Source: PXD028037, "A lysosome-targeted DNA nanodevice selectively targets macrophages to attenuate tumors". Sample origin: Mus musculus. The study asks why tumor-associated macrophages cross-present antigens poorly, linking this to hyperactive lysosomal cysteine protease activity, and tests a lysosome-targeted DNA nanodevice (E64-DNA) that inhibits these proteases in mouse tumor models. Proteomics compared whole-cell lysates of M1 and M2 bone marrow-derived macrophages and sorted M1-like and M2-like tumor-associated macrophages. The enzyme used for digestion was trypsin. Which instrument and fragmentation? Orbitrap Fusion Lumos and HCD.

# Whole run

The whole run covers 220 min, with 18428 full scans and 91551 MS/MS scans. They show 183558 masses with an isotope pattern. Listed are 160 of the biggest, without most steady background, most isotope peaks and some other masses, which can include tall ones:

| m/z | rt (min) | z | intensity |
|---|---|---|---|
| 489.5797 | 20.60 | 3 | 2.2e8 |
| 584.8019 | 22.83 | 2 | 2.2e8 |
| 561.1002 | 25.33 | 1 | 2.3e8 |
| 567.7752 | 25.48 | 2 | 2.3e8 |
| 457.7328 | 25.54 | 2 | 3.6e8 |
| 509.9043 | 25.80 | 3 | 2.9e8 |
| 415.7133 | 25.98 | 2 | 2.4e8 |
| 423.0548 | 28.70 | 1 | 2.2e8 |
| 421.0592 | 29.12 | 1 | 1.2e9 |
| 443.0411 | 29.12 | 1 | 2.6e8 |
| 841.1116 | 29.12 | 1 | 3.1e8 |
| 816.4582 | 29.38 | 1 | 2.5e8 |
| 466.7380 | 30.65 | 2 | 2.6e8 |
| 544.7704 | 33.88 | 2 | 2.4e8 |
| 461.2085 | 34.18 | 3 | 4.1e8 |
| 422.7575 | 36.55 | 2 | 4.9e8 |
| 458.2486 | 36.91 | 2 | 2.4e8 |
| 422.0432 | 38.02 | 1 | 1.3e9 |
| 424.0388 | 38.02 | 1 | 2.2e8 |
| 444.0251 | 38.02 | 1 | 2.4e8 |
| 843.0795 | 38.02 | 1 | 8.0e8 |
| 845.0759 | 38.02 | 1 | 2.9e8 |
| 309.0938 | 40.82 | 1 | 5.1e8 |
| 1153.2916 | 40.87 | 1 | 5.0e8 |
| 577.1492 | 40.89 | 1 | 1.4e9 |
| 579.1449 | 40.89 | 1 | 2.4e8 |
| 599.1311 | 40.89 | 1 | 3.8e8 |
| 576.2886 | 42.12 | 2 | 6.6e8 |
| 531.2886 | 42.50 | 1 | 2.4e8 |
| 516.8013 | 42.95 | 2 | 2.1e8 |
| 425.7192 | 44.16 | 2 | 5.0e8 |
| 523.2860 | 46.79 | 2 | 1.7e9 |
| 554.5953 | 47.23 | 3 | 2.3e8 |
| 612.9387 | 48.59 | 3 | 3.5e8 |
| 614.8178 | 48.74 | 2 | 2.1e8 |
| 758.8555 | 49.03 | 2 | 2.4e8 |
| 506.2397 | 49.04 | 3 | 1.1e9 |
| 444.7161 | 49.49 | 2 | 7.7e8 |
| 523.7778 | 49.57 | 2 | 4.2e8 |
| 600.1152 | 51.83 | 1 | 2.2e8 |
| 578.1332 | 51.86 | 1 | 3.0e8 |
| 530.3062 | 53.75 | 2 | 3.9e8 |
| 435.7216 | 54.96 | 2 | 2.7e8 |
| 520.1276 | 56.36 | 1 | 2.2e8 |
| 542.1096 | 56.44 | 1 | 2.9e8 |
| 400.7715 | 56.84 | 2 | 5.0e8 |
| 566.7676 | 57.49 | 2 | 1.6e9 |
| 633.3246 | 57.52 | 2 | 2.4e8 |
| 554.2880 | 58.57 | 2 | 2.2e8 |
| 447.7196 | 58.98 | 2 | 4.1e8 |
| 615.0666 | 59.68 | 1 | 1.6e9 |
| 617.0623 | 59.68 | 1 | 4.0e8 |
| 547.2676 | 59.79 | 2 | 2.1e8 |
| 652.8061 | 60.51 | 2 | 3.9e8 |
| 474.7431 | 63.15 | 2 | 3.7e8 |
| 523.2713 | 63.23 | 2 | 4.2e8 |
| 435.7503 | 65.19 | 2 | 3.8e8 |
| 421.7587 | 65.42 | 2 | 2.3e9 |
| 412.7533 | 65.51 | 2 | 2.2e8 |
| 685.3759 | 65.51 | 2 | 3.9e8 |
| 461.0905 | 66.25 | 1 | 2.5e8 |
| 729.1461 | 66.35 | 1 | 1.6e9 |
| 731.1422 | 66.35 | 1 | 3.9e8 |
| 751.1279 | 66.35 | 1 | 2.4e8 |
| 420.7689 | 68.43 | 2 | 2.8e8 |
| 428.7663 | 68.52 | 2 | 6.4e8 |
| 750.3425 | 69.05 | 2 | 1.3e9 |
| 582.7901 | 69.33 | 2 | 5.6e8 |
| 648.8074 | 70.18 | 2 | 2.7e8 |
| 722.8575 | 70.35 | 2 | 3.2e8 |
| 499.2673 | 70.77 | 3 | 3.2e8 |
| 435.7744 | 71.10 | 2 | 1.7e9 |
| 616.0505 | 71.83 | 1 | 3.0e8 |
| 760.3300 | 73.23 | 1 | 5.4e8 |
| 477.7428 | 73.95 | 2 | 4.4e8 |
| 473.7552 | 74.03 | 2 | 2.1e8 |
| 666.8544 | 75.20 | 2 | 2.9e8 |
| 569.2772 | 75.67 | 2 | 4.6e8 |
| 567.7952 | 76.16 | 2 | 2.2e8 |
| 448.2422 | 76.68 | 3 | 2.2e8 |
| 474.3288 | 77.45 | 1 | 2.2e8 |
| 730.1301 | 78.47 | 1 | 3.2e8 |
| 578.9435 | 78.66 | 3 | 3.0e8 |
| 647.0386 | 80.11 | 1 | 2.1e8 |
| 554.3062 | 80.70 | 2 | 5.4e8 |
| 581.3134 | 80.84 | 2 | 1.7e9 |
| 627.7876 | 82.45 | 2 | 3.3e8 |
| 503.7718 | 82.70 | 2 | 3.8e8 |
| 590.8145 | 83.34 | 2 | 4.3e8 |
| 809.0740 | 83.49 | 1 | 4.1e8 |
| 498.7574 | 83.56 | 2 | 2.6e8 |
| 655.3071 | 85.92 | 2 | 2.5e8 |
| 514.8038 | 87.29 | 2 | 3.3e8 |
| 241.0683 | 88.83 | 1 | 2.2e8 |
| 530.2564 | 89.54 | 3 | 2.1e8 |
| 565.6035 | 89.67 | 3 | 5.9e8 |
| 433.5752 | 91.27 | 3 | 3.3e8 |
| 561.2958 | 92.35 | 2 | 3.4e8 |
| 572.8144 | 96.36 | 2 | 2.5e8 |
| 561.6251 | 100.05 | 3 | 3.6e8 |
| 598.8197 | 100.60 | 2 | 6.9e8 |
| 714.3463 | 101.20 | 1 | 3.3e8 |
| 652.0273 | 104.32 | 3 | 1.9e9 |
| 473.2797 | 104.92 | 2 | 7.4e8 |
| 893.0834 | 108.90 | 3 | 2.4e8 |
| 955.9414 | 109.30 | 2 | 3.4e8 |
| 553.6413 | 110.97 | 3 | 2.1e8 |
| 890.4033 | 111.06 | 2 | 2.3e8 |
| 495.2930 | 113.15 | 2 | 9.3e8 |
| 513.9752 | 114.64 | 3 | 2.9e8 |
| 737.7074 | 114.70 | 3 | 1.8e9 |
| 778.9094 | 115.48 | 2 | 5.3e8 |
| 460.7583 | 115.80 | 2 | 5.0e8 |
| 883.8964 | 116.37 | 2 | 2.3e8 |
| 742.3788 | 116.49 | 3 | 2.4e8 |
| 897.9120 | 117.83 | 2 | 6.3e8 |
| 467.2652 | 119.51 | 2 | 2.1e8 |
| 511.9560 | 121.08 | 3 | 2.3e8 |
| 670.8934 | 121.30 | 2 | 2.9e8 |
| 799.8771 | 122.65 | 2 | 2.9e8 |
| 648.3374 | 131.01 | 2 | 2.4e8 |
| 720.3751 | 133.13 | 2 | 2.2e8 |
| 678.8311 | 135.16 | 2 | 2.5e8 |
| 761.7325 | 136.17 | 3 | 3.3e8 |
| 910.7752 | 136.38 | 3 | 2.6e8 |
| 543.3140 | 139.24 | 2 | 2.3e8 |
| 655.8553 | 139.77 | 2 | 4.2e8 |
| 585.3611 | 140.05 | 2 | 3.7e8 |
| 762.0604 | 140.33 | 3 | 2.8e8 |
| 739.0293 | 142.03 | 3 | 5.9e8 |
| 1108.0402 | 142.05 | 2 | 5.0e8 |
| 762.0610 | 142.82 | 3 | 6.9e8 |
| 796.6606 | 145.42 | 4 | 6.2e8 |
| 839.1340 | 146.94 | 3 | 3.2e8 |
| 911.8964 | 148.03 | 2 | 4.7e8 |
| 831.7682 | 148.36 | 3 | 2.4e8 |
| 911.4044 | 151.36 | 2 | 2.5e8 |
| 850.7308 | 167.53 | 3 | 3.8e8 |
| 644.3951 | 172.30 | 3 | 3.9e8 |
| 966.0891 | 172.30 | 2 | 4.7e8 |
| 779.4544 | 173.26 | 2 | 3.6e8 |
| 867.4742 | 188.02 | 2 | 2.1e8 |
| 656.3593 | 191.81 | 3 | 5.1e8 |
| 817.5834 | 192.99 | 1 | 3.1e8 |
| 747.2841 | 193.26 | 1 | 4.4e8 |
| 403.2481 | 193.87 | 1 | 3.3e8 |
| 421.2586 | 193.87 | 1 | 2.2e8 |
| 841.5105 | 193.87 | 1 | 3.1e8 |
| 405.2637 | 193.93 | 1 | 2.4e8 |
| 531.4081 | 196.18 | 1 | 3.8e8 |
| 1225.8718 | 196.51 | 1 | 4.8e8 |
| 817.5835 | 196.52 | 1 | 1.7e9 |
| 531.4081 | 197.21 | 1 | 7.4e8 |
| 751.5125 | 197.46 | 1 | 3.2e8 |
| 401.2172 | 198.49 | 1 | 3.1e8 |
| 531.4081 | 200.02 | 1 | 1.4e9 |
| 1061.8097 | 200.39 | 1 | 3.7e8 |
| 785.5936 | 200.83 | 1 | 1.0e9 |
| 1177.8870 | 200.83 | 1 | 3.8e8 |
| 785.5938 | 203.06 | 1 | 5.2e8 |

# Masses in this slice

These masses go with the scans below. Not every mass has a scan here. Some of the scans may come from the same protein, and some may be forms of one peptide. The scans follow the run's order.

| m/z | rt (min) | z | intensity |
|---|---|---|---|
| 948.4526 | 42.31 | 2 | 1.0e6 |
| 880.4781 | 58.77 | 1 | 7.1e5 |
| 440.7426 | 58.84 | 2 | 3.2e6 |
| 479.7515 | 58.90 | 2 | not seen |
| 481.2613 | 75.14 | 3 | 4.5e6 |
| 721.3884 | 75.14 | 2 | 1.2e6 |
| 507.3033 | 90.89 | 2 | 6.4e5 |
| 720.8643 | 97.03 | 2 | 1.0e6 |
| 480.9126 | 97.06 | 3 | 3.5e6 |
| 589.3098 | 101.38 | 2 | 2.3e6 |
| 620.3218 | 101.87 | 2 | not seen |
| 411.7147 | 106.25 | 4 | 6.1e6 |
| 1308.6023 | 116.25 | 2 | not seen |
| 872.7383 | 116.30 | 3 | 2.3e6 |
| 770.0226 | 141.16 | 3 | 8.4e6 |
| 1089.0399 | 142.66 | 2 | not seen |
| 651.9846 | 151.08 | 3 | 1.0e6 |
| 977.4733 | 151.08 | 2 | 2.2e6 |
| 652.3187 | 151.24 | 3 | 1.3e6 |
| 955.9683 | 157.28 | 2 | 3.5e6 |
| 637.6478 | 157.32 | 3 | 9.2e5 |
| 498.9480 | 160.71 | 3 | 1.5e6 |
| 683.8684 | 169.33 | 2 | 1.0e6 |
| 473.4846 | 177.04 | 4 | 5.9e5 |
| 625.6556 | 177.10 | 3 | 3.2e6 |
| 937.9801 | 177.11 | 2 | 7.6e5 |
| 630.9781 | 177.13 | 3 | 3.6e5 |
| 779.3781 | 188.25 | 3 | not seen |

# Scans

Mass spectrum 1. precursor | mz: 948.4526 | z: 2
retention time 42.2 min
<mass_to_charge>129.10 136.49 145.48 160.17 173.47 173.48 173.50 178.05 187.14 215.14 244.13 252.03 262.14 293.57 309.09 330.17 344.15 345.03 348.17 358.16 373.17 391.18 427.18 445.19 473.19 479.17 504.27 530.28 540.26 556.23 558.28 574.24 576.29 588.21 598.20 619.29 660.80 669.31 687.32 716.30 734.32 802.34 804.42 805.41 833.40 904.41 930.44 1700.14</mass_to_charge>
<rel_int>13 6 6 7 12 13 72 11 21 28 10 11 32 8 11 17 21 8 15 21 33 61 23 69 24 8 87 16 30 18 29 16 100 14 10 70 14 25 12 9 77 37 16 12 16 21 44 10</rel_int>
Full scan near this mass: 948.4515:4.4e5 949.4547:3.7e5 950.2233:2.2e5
Assignment: IESC(+57.02)IVVDM(+15.99)TLLDEDK
Certainty: weak, 60%
Other possibilities: something unlisted (weak, 40%)
Peak annotations: [(262.14, "y2"), (391.18, "y3"), (619.29, "y5"), (330.17, "b3"), (129.10, "y1-H2O"), (244.13, "y2-H2O"), (373.17, "y3-H2O"), (215.14, "a2"), (358.16, "int(LDE)"), (473.19, "int(LDED)")]

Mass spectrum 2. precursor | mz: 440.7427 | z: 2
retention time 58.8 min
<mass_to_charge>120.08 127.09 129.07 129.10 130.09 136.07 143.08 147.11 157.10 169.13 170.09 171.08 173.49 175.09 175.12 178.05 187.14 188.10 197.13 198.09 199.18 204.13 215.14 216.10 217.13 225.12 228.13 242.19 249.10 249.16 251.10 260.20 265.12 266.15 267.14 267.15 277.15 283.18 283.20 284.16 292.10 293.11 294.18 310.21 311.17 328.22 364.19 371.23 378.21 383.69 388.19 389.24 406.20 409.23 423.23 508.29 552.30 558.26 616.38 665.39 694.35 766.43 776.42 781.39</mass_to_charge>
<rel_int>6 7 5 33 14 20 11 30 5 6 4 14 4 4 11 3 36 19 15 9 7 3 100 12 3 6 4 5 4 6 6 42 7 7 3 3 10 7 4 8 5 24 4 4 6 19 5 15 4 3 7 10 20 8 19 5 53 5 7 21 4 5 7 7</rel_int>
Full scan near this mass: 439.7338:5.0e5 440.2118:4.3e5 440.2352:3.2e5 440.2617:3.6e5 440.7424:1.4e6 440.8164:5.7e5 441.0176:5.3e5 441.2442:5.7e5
Assignment: NTIYEIK
Certainty: very strong, 99%
Peak annotations: [(147.11, "y1"), (260.20, "y2"), (389.24, "y3"), (552.30, "y4"), (665.39, "y5"), (766.43, "y6"), (216.10, "b2"), (129.10, "y1-H2O"), (130.09, "y1-NH3"), (242.19, "y2-H2O"), (371.23, "y3-H2O"), (198.09, "b2-H2O"), (311.17, "b3-H2O"), (188.10, "a2"), (388.19, "int(IYE-H2O)"), (406.20, "int(IYE)"), (136.07, "imm(Y)")]

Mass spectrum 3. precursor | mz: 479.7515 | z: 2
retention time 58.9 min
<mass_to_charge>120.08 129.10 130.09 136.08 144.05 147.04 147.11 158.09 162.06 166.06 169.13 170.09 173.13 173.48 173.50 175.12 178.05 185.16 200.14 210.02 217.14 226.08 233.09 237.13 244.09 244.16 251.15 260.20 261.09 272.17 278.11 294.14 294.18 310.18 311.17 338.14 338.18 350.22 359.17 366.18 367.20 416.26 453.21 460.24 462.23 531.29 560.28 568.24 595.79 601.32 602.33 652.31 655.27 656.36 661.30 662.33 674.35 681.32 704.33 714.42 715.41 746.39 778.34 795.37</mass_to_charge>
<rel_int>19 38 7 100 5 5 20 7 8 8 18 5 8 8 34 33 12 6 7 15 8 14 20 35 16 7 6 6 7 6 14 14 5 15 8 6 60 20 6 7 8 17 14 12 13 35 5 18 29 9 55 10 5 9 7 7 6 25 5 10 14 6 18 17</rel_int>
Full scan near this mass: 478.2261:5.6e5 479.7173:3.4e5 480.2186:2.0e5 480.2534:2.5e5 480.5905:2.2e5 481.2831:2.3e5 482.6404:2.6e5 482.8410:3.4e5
Assignment: ENIADQLR
Certainty: very strong, 99%
Peak annotations: [(175.12, "y1"), (416.26, "y3"), (531.29, "y4"), (602.33, "y5"), (715.41, "y6"), (244.09, "b2"), (158.09, "y1-NH3"), (226.08, "b2-H2O")]
Likely co-fragmented peptide: YNLDDYR, 2+, precursor 479.72. Ions: b2 278.11, y2 338.18, y3 453.21, y4 568.24, y5 681.32, y6 795.37

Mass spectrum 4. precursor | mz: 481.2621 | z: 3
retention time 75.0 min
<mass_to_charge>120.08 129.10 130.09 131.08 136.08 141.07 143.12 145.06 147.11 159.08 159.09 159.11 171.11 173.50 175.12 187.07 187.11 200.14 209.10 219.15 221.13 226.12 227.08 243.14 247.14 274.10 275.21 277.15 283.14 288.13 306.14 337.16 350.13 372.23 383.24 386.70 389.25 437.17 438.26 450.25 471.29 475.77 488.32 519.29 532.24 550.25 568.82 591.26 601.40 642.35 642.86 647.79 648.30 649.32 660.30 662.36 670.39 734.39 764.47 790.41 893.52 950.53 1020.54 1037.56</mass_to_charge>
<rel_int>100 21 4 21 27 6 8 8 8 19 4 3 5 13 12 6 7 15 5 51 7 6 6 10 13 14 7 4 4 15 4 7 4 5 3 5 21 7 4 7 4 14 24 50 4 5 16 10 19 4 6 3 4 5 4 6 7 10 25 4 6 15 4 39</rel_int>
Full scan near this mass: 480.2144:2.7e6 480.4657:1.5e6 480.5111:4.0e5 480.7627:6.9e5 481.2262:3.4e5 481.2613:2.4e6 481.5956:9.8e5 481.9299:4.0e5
Assignment: GTFVSGEYLVNKK
Certainty: very strong, 99%
Peak annotations: [(147.11, "y1"), (275.21, "y2"), (389.25, "y3"), (488.32, "y4"), (601.40, "y5"), (764.47, "y6"), (893.52, "y7"), (950.53, "y8"), (475.77, "y8 2+"), (1037.56, "y9"), (519.29, "y9 2+"), (568.82, "y10 2+"), (642.35, "y11 2+"), (159.08, "b2"), (306.14, "b3"), (129.10, "y1-H2O"), (130.09, "y1-NH3"), (372.23, "y3-NH3"), (471.29, "y4-NH3"), (438.26, "y7-H2O 2+"), (1020.54, "y9-NH3"), (141.07, "b2-H2O"), (288.13, "b3-H2O"), (660.30, "b7-H2O"), (131.08, "a2"), (145.06, "int(SG)"), (159.11, "int(VS-CO)"), (187.07, "int(GE)"), (187.11, "int(VS)"), (219.15, "int(FV-CO)"), (243.14, "int(NK)"), (247.14, "int(FV)"), (274.10, "int(SGE)"), (277.15, "int(YL)"), (350.13, "int(GEY)"), (437.17, "int(SGEY)"), (120.08, "imm(F)"), (136.08, "imm(Y)"), (642.86, "y11 2+ iso1")]

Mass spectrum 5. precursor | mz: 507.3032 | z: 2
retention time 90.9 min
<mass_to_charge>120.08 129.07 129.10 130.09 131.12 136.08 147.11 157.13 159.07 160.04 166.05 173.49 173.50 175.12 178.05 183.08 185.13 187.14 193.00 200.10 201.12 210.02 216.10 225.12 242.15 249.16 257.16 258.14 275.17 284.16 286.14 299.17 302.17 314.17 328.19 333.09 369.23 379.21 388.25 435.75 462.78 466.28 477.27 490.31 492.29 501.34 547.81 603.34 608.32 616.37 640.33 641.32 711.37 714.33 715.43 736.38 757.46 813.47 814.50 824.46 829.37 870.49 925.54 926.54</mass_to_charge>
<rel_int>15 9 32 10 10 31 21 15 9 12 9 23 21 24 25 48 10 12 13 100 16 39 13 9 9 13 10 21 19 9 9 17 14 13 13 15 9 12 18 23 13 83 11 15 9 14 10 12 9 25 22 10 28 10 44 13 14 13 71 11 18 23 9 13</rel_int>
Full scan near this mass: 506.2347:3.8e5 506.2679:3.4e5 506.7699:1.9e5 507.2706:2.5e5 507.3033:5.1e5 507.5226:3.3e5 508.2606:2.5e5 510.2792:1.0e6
Assignment: AQVVDLLQK
Certainty: very strong, 99%
Peak annotations: [(147.11, "y1"), (275.17, "y2"), (388.25, "y3"), (501.34, "y4"), (616.37, "y5"), (715.43, "y6"), (814.50, "y7"), (200.10, "b2"), (299.17, "b3"), (129.10, "y1-H2O"), (130.09, "y1-NH3"), (257.16, "y2-H2O"), (258.14, "y2-NH3"), (925.54, "y8-NH3"), (462.78, "y8-H2O 2+"), (183.08, "b2-NH3"), (314.17, "int(VVD)"), (328.19, "int(VDL)")]

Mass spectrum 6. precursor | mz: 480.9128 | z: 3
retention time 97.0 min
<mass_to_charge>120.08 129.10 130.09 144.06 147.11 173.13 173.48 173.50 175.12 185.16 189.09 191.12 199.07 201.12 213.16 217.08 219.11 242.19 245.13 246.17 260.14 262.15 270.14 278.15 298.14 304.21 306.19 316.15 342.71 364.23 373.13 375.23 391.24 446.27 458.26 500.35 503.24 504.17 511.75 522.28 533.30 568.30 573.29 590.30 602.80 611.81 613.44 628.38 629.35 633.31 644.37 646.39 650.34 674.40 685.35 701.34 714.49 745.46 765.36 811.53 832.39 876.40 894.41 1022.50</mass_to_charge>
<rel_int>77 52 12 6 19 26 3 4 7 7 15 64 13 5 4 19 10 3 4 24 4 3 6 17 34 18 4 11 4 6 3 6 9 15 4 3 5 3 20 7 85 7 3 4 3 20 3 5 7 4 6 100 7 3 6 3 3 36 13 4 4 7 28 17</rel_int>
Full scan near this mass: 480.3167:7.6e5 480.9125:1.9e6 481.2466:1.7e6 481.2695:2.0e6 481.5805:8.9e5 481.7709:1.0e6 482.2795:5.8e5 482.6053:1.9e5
Assignment: AFSLKEDQMLMK
Certainty: very strong, 99%
Peak annotations: [(147.11, "y1"), (278.15, "y2"), (391.24, "y3"), (522.28, "y4"), (650.34, "y5"), (765.36, "y6"), (894.41, "y7"), (1022.50, "y8"), (511.75, "y8 2+"), (568.30, "y9 2+"), (611.81, "y10 2+"), (685.35, "y11 2+"), (219.11, "b2"), (129.10, "y1-H2O"), (130.09, "y1-NH3"), (260.14, "y2-H2O"), (633.31, "y5-NH3"), (876.40, "y7-H2O"), (503.24, "y8-NH3 2+"), (602.80, "y10-H2O 2+"), (573.29, "b10-H2O 2+"), (191.12, "a2"), (458.26, "int(SLKE)"), (504.17, "int(EDQM)"), (120.08, "imm(F)")]
Likely co-fragmented peptide: DTVLSALSR, 2+, precursor 481.27. Ions: y1 175.12, b2 217.08, y2 262.15, b3 316.15, y3 375.23, y4 446.27, y5 533.30, y6 646.39, y7 745.46

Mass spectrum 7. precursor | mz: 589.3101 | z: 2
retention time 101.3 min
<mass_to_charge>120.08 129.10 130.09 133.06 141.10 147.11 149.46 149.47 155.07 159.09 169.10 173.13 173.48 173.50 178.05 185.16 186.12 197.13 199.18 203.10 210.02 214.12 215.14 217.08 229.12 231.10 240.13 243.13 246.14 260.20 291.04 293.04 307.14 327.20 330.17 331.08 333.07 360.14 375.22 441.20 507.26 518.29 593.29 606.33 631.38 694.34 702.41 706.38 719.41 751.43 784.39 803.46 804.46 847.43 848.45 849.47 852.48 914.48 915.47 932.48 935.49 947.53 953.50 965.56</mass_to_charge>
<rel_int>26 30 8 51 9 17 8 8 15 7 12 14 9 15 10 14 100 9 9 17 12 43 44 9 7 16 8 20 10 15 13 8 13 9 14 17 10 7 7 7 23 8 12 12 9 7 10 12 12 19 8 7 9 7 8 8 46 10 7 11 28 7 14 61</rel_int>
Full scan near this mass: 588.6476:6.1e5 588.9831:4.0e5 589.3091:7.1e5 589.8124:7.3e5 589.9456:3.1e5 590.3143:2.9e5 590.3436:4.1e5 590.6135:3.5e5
Assignment: ELSELVSIC(+57.02)K
Certainty: very strong, 99%
Peak annotations: [(147.11, "y1"), (307.14, "y2"), (507.26, "y4"), (606.33, "y5"), (719.41, "y6"), (848.45, "y7"), (935.49, "y8"), (243.13, "b2"), (330.17, "b3"), (129.10, "y1-H2O"), (130.09, "y1-NH3"), (441.20, "b4-H2O"), (215.14, "a2")]

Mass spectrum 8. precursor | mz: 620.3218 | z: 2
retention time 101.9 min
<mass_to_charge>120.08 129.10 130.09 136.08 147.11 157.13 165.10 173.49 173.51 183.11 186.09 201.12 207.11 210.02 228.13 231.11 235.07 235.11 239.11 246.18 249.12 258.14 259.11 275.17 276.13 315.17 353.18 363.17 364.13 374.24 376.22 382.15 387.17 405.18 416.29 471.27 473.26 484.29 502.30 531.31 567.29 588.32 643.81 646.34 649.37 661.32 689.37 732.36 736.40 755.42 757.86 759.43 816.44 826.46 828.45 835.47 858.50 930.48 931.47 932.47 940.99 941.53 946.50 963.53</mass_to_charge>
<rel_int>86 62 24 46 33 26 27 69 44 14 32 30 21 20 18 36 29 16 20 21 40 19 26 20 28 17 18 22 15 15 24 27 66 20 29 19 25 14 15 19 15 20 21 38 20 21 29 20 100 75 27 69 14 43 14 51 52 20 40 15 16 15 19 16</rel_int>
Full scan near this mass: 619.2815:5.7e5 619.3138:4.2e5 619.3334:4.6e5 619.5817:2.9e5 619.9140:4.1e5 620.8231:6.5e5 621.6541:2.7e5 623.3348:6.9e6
Assignment: EFQVSFQVQK
Certainty: very strong, 99%
Peak annotations: [(147.11, "y1"), (275.17, "y2"), (374.24, "y3"), (502.30, "y4"), (649.37, "y5"), (736.40, "y6"), (835.47, "y7"), (963.53, "y8"), (405.18, "b3"), (129.10, "y1-H2O"), (130.09, "y1-NH3"), (258.14, "y2-NH3"), (484.29, "y4-H2O"), (946.50, "y8-NH3"), (473.26, "y8-H2O 2+"), (259.11, "b2-H2O"), (387.17, "b3-H2O"), (249.12, "a2"), (315.17, "int(QVS)"), (363.17, "int(SFQ)"), (120.08, "imm(F)")]

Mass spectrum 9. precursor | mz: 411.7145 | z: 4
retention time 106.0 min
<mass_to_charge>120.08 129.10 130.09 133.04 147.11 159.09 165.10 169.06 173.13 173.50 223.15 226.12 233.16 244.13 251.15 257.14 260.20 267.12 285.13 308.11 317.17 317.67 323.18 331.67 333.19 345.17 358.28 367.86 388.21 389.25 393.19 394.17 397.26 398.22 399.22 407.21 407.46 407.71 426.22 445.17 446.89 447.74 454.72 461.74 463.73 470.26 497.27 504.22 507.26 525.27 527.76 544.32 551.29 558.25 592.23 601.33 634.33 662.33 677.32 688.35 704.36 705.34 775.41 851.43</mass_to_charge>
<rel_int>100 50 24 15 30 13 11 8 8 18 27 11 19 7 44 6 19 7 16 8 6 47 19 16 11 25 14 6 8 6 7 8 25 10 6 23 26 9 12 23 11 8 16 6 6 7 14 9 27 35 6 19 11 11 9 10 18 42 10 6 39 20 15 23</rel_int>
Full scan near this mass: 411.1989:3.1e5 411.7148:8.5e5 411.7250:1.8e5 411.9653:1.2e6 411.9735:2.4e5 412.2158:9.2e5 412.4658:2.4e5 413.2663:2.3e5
Assignment: EGDKLHLFC(+57.02)FHLK
Certainty: very strong, 99%
Peak annotations: [(147.11, "y1"), (260.20, "y2"), (397.26, "y3"), (544.32, "y4"), (704.36, "y5"), (851.43, "y6"), (426.22, "y6 2+"), (551.29, "y8 2+"), (367.86, "y8 3+"), (129.10, "y1-H2O"), (130.09, "y1-NH3"), (169.06, "b2-H2O"), (525.27, "b5-H2O"), (662.33, "b6-H2O"), (331.67, "b6-H2O 2+"), (775.41, "b7-H2O"), (388.21, "b7-H2O 2+"), (461.74, "b8-H2O 2+"), (407.21, "parent-H2O 4+"), (407.46, "parent-NH3 4+"), (223.15, "int(LH-CO)"), (244.13, "int(DK)"), (251.15, "int(LH)"), (257.14, "int(FH-CO)"), (285.13, "int(FH)"), (308.11, "int(FC(+57.02))"), (398.22, "int(HLF)"), (445.17, "int(C(+57.02)FH)"), (558.25, "int(HLFC(+57.02))"), (592.23, "int(FC(+57.02)FH)"), (120.08, "imm(F)"), (133.04, "imm(C(cam))")]

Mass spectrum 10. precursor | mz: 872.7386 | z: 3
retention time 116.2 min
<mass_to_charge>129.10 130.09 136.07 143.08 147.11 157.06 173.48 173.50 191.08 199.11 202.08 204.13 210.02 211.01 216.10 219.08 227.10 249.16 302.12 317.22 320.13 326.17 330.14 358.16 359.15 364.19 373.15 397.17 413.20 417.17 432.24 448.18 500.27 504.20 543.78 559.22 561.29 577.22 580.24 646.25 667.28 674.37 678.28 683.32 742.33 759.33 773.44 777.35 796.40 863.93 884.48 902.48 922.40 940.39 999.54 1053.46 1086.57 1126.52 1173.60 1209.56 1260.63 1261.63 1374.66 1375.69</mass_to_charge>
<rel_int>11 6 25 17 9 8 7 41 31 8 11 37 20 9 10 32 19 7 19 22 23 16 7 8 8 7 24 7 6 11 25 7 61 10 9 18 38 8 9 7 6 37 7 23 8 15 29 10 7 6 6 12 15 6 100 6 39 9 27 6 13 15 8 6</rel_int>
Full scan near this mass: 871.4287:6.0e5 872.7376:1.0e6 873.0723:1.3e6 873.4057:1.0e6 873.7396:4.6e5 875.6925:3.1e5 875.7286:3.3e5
Assignment: SMTAGESLYSSQNSSSPEVIEDIGK
Certainty: very strong, 99%
Peak annotations: [(147.11, "y1"), (204.13, "y2"), (317.22, "y3"), (432.24, "y4"), (561.29, "y5"), (674.37, "y6"), (773.44, "y7"), (902.48, "y8"), (999.54, "y9"), (500.27, "y9 2+"), (1086.57, "y10"), (543.78, "y10 2+"), (1173.60, "y11"), (1260.63, "y12"), (1374.66, "y13"), (219.08, "b2"), (320.13, "b3"), (448.18, "b5"), (577.22, "b6"), (777.35, "b8"), (940.39, "b9"), (129.10, "y1-H2O"), (130.09, "y1-NH3"), (884.48, "y8-H2O"), (302.12, "b3-H2O"), (373.15, "b4-H2O"), (559.22, "b6-H2O"), (646.25, "b7-H2O"), (759.33, "b8-H2O"), (922.40, "b9-H2O"), (191.08, "a2"), (199.11, "int(PE-CO)"), (202.08, "int(NS)"), (216.10, "int(SQ)"), (227.10, "int(PE)"), (326.17, "int(PEV)"), (358.16, "int(IED)"), (359.15, "int(TAGE)"), (364.19, "int(SLY)"), (413.20, "int(SPEV)"), (417.17, "int(SSQN)"), (683.32, "int(PEVIED)"), (136.07, "imm(Y)"), (1261.63, "y12 iso1")]

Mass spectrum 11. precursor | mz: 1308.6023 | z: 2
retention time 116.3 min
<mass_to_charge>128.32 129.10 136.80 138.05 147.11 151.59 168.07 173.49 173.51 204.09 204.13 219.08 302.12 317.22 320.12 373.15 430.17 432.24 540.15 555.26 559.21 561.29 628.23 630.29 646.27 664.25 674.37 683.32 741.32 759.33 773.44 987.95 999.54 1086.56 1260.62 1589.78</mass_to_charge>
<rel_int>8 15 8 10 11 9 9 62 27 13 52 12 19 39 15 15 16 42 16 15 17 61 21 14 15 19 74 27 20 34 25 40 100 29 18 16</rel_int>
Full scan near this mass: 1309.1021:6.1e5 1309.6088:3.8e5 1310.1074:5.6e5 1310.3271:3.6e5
The same neutral mass as scan 10, at another charge and at about the same time. Shared peaks include that scan's y3, y4, y5, y6, y7, y9, y10 and y12.
Assignment: SMTAGESLYSSQNSSSPEVIEDIGK
Certainty: very strong, 99%
Peak annotations: [(147.11, "y1"), (204.13, "y2"), (317.22, "y3"), (432.24, "y4"), (561.29, "y5"), (674.37, "y6"), (773.44, "y7"), (999.54, "y9"), (1086.56, "y10"), (1260.62, "y12"), (1589.78, "y15"), (219.08, "b2"), (320.12, "b3"), (664.25, "b7"), (129.10, "y1-H2O"), (302.12, "b3-H2O"), (373.15, "b4-H2O"), (430.17, "b5-H2O"), (559.21, "b6-H2O"), (759.33, "b8-H2O"), (683.32, "int(PEVIED)")]

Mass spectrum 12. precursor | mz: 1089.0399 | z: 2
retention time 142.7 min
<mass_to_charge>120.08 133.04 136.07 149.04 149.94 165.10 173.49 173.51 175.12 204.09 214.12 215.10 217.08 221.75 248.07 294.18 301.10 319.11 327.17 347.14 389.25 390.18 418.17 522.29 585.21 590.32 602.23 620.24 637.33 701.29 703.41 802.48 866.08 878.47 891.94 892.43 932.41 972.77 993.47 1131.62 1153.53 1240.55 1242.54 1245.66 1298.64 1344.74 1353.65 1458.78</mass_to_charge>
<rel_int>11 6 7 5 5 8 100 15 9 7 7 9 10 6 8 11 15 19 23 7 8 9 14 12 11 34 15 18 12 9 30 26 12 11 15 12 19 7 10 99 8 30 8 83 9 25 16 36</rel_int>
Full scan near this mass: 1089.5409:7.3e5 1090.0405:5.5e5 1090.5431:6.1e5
Assignment: ASC(+57.02)VSDVNVNPTMVISNTLR
Certainty: very strong, 99%
Peak annotations: [(175.12, "y1"), (389.25, "y3"), (590.32, "y5"), (703.41, "y6"), (802.48, "y7"), (1131.62, "y10"), (1245.66, "y11"), (1344.74, "y12"), (1458.78, "y13"), (319.11, "b3"), (418.17, "b4"), (620.24, "b6"), (932.41, "b9"), (301.10, "b3-H2O"), (602.23, "b6-H2O"), (701.29, "b7-H2O"), (390.18, "a4"), (214.12, "int(VN)"), (215.10, "int(DV)"), (248.07, "int(SC(+57.02))"), (347.14, "int(SC(+57.02)V)"), (133.04, "imm(C(cam))")]

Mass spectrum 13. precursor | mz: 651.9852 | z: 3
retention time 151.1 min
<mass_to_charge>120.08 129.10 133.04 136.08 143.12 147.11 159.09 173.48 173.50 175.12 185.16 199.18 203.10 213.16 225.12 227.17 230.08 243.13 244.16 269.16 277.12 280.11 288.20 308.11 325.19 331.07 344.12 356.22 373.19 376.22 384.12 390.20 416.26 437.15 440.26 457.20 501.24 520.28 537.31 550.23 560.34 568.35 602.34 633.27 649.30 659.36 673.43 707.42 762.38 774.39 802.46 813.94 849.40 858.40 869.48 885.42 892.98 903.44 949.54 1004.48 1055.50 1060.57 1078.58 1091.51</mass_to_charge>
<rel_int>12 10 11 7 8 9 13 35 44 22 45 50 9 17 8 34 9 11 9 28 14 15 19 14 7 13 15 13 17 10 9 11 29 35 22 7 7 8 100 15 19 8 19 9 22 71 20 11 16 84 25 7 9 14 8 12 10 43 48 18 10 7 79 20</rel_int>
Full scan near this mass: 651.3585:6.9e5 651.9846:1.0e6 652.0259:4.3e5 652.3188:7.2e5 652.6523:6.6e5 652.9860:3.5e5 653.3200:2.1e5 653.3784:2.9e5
Assignment: LVC(+57.02)FELTSTEDGWQLR
Certainty: very strong, 99%
Peak annotations: [(175.12, "y1"), (288.20, "y2"), (416.26, "y3"), (602.34, "y4"), (659.36, "y5"), (774.39, "y6"), (903.44, "y7"), (1004.48, "y8"), (1091.51, "y9"), (213.16, "b2"), (373.19, "b3"), (649.30, "b5"), (762.38, "b6"), (885.42, "y7-H2O"), (185.16, "a2"), (390.20, "int(FEL)"), (437.15, "int(C(+57.02)FE)"), (550.23, "int(C(+57.02)FEL)"), (120.08, "imm(F)"), (133.04, "imm(C(cam))"), (159.09, "imm(W)")]

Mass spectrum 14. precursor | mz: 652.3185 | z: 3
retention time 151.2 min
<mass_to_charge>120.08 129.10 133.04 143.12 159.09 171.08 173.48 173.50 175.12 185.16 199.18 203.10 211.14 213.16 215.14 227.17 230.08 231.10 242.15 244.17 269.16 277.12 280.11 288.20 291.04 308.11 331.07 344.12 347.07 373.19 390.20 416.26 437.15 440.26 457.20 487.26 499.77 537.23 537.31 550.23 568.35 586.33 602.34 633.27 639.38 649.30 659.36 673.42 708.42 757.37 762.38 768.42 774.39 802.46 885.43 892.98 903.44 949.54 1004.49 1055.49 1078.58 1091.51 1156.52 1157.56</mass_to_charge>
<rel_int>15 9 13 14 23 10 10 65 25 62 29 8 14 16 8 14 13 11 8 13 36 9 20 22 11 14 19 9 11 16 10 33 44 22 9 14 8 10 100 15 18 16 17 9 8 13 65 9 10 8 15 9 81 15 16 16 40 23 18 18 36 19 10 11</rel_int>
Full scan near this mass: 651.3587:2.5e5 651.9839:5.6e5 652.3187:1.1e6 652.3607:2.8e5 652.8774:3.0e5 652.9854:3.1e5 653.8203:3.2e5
Assignment: LVC(+57.02)FELTSTEDGWQLR as its M+1 isotope
Certainty: very strong, 99%
Peak annotations: [(175.12, "y1"), (288.20, "y2"), (416.26, "y3"), (602.34, "y4"), (659.36, "y5"), (774.39, "y6"), (903.44, "y7"), (1004.49, "y8"), (1091.51, "y9"), (213.16, "b2"), (373.19, "b3"), (649.30, "b5"), (762.38, "b6"), (185.16, "a2"), (390.20, "int(FEL)"), (437.15, "int(C(+57.02)FE)"), (550.23, "int(C(+57.02)FEL)"), (120.08, "imm(F)"), (133.04, "imm(C(cam))"), (159.09, "imm(W)")]

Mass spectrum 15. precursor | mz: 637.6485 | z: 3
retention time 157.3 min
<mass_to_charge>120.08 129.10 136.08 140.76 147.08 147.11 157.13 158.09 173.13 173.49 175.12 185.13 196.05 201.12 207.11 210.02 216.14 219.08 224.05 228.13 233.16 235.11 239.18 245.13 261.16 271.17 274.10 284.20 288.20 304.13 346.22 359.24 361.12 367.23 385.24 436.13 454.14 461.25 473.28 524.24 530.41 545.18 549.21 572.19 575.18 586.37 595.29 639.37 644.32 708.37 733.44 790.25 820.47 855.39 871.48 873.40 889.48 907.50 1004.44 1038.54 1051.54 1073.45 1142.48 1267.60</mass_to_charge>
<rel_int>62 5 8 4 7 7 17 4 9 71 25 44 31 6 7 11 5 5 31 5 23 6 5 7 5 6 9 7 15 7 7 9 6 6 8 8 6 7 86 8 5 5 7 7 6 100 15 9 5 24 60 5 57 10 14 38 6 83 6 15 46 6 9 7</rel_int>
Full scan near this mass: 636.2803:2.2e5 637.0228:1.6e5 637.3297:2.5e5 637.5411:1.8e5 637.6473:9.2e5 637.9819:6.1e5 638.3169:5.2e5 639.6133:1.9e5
Assignment: IAVTGDSGN(+0.98)GMSSFINALR
Certainty: strong, 90%
Peak annotations: [(175.12, "y1"), (288.20, "y2"), (359.24, "y3"), (473.28, "y4"), (586.37, "y5"), (733.44, "y6"), (820.47, "y7"), (907.50, "y8"), (1038.54, "y9"), (1267.60, "y12"), (185.13, "b2"), (284.20, "b3"), (385.24, "b4"), (644.32, "b7"), (873.40, "b10"), (1004.44, "b11"), (158.09, "y1-NH3"), (271.17, "y2-NH3"), (889.48, "y8-H2O"), (367.23, "b4-H2O"), (855.39, "b10-H2O"), (1073.45, "b12-H2O"), (157.13, "a2"), (173.13, "int(VT-CO)"), (201.12, "int(VT)"), (207.11, "int(SF-CO)"), (228.13, "int(IN)"), (235.11, "int(SF)"), (274.10, "int(TGD)"), (361.12, "int(GN(+0.98)GM)"), (120.08, "imm(F)")]

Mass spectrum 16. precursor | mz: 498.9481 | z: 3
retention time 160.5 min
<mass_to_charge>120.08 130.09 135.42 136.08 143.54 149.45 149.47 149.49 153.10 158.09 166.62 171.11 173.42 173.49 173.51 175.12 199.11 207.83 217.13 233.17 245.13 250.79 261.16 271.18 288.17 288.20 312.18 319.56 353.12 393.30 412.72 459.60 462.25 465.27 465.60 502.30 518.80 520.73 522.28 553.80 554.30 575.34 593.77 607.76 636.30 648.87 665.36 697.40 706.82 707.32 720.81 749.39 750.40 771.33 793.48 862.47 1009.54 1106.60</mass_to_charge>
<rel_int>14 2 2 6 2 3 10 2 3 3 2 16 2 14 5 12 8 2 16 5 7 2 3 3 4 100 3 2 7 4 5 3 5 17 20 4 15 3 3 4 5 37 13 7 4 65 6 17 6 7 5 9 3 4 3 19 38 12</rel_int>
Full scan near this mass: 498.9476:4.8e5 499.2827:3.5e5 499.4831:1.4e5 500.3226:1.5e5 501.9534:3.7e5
Assignment: TPFLLVGTQIDLR + a sodium ion in place of a proton (+21.982 Da) (site open)
Certainty: strong, 90%
Peak annotations: [(175.12, "y1"), (288.20, "y2"), (412.72, "y7 2+"), (462.25, "y8 2+"), (518.80, "y9 2+"), (575.34, "y10 2+"), (648.87, "y11 2+"), (697.40, "y12 2+"), (465.27, "y12 3+"), (199.11, "b2"), (158.09, "y1-NH3"), (271.18, "y2-NH3"), (749.39, "y6-H2O"), (171.11, "a2"), (217.13, "int(PF-CO)"), (233.17, "int(FL-CO)"), (245.13, "int(PF)"), (261.16, "int(FL)"), (120.08, "imm(F)"), (465.60, "y12 3+ iso1")]

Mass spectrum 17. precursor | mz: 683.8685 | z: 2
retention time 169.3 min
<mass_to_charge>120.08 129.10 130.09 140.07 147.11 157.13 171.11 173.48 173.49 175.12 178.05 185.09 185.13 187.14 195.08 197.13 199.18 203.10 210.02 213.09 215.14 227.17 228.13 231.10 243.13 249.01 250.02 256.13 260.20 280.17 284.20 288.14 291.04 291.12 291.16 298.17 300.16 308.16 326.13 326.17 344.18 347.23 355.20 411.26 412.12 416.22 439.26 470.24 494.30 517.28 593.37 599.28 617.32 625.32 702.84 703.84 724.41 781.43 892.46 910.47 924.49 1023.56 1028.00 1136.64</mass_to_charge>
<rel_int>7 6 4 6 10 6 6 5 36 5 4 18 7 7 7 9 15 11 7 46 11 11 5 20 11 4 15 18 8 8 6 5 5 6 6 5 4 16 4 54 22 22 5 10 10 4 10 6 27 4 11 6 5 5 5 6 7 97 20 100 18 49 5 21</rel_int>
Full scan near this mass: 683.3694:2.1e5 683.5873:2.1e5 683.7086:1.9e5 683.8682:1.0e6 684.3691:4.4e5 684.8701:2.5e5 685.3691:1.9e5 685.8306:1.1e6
Assignment: ETLLEGMVFSLK
Certainty: very strong, 99%
Peak annotations: [(147.11, "y1"), (260.20, "y2"), (347.23, "y3"), (494.30, "y4"), (593.37, "y5"), (724.41, "y6"), (781.43, "y7"), (910.47, "y8"), (1023.56, "y9"), (1136.64, "y10"), (231.10, "b2"), (344.18, "b3"), (129.10, "y1-H2O"), (130.09, "y1-NH3"), (892.46, "y8-H2O"), (213.09, "b2-H2O"), (326.17, "b3-H2O"), (439.26, "b4-H2O"), (625.32, "b6-H2O"), (203.10, "a2"), (187.14, "int(TL-CO)"), (197.13, "int(TL-H2O)"), (199.18, "int(LL-CO)"), (215.14, "int(TL)"), (227.17, "int(LL)"), (243.13, "int(LE)"), (288.14, "int(GMV)"), (300.16, "int(LEG)"), (120.08, "imm(F)")]

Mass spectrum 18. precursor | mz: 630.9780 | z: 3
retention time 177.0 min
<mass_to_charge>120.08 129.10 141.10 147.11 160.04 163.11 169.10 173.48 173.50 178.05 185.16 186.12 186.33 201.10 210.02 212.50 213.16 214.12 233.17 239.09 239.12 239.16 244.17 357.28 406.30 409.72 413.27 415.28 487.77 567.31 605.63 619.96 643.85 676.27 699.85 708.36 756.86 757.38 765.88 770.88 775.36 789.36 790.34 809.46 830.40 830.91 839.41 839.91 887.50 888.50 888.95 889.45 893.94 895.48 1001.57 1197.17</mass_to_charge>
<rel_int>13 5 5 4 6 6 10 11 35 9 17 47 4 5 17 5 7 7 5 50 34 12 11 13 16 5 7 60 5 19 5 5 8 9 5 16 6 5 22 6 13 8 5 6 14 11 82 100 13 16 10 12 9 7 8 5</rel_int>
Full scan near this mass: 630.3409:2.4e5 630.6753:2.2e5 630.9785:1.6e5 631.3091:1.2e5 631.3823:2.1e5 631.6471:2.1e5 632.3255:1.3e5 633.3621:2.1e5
Assignment: NVFDEAILAALEPPEPK with a calcium ion in place of two protons (+37.947 Da) (unlocalised)
Certainty: strong, 90%
Peak annotations: [(147.11, "y1"), (244.17, "y2"), (567.31, "y5"), (643.85, "y12 2+"), (708.36, "y13 2+"), (765.88, "y14 2+"), (839.41, "y15 2+"), (888.95, "y16 2+"), (214.12, "b2"), (129.10, "y1-H2O"), (699.85, "y13-NH3 2+"), (756.86, "y14-H2O 2+"), (830.40, "y15-H2O 2+"), (186.12, "a2"), (120.08, "imm(F)"), (839.91, "y15 2+ iso1"), (889.45, "y16 2+ iso1")]

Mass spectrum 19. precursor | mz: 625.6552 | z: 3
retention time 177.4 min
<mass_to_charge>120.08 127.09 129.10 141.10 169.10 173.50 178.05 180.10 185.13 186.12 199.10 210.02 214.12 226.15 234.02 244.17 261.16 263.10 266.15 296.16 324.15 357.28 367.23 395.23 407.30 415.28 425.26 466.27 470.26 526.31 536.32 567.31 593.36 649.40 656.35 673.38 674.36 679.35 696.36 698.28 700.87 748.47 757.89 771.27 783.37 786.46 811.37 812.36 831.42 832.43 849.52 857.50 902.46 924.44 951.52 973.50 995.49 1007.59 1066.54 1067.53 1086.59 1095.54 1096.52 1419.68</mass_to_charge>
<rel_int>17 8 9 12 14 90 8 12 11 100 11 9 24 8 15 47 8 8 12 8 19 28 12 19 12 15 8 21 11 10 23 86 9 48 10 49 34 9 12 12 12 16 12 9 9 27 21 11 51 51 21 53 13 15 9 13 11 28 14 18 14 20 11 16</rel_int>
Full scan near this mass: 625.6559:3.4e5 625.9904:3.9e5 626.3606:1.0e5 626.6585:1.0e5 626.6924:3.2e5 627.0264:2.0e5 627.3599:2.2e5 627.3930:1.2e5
Against scan 18, this peptide measures about 15.97 Da lighter. Recurring here: scan 18's b2, y2 and y5. Shifted by that mass, divided by the ion's charge: that scan's y14 2+ to 757.89, y15 2+ to 831.42.
Assignment: NVFDEAILAALEPPEPK, carrying a sodium ion in place of a proton (+21.982 Da) at an undetermined site
Certainty: strong, 90%
Peak annotations: [(244.17, "y2"), (470.26, "y4"), (567.31, "y5"), (696.36, "y6"), (951.52, "y9"), (757.89, "y14 2+"), (831.42, "y15 2+"), (214.12, "b2"), (698.28, "b6"), (811.37, "b7"), (924.44, "b8"), (995.49, "b9"), (1066.54, "b10"), (129.10, "y1-H2O"), (226.15, "y2-H2O"), (186.12, "a2"), (783.37, "a7"), (120.08, "imm(F)")]

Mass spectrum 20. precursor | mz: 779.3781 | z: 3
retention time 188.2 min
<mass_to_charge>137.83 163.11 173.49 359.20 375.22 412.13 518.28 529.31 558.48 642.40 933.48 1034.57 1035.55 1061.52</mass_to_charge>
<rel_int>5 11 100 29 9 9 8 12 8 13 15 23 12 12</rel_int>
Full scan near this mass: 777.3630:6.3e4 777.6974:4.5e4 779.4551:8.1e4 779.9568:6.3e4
Assignment: ELC(+57.02)GLSSVANLMQC(+57.02)MLAVSPR
Certainty: strong, 90%
Peak annotations: [(359.20, "y3"), (529.31, "y5"), (642.40, "y6"), (933.48, "y8"), (1061.52, "y9")]

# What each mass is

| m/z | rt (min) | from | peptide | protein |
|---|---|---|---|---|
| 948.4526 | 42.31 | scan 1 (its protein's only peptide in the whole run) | IESC(+57.02)IVVDM(+15.99)TLLDEDK (uncertain) | Fbxo15, if the peptide is right (rests on one peptide) |
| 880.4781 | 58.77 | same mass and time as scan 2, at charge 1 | NTIYEIK | Ifi204 |
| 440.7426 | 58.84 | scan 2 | NTIYEIK | Ifi204 |
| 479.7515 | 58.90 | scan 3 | ENIADQLR | Golgb1 |
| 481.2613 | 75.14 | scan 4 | GTFVSGEYLVNKK | Ifi204 |
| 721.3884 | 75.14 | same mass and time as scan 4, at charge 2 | GTFVSGEYLVNKK | Ifi204 |
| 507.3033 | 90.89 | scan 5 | AQVVDLLQK | Golgb1 |
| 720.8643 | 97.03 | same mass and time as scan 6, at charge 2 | AFSLKEDQMLMK | Igtp |
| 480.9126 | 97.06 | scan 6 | AFSLKEDQMLMK | Igtp |
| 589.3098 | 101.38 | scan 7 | ELSELVSIC(+57.02)K | Plcl2 |
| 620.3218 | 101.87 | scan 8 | EFQVSFQVQK | Plcl2 |
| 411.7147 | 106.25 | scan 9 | EGDKLHLFC(+57.02)FHLK | Ifi204 (or a close relative) |
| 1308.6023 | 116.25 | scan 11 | SMTAGESLYSSQNSSSPEVIEDIGK | Igtp |
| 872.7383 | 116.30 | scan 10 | SMTAGESLYSSQNSSSPEVIEDIGK | Igtp |
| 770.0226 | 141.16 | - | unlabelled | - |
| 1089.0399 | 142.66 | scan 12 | ASC(+57.02)VSDVNVNPTMVISNTLR | Ifi204 |
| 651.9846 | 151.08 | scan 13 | LVC(+57.02)FELTSTEDGWQLR | Ifi204 |
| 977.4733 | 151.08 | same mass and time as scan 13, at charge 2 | LVC(+57.02)FELTSTEDGWQLR | Ifi204 |
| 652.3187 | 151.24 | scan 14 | LVC(+57.02)FELTSTEDGWQLR as its M+1 isotope | Ifi204 |
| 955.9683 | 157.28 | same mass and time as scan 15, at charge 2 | IAVTGDSGN(+0.98)GMSSFINALR | Igtp (or a close relative) |
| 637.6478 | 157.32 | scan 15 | IAVTGDSGN(+0.98)GMSSFINALR | Igtp (or a close relative) |
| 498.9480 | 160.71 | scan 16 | TPFLLVGTQIDLR and a sodium ion in place of a proton (+21.982 Da), position not fixed by the fragments | Cdc42 |
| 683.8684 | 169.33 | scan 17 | ETLLEGMVFSLK | Ldlrap1 |
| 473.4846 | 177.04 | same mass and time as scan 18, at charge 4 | NVFDEAILAALEPPEPK with a calcium ion in place of two protons (+37.947 Da); the site is not settled | Cdc42 |
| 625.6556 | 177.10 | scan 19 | NVFDEAILAALEPPEPK with a sodium ion in place of a proton (+21.982 Da); the site is not settled | Cdc42 |
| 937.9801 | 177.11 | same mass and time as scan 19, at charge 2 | NVFDEAILAALEPPEPK, carrying a sodium ion in place of a proton (+21.982 Da) at an undetermined site | Cdc42 |
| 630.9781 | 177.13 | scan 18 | NVFDEAILAALEPPEPK + a calcium ion in place of two protons (+37.947 Da) (site open) | Cdc42 |
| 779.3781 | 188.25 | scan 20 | ELC(+57.02)GLSSVANLMQC(+57.02)MLAVSPR | Plcl2 |

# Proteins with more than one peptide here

- Scans 2, 4, 9, 12, 13 and 14: 5 peptides of Interferon-activable protein 204 (Ifi204, P0DOV2). These scans cover residues 355-361, 382-394, 502-521, 539-551 and 590-605 of its 619 residues. 1 of the peptides could also come from a close relative.
- Scans 3 and 5: 2 peptides of Golgb1 protein (Golgb1, B2RWW2). These scans cover residues 280-288 and 1221-1228 of its 3238 residues.
- Scans 6, 10, 11 and 15: 3 peptides of Immunity-related GTPase family M protein 3 (Igtp, Q9DCE9). These scans cover residues 35-59, 87-105 and 285-296 of its 423 residues. 1 of the peptides could also come from a close relative.
- Scans 7, 8 and 20: 3 peptides of Inactive phospholipase C-like protein 2 (Plcl2, Q8K394). These scans cover residues 618-627, 633-642 and 947-967 of its 1128 residues.
- Scans 16, 18 and 19: 2 peptides of Cell division control protein 42 homolog (Cdc42, P60766). These scans cover residues 108-120 and 167-183 of its 191 residues.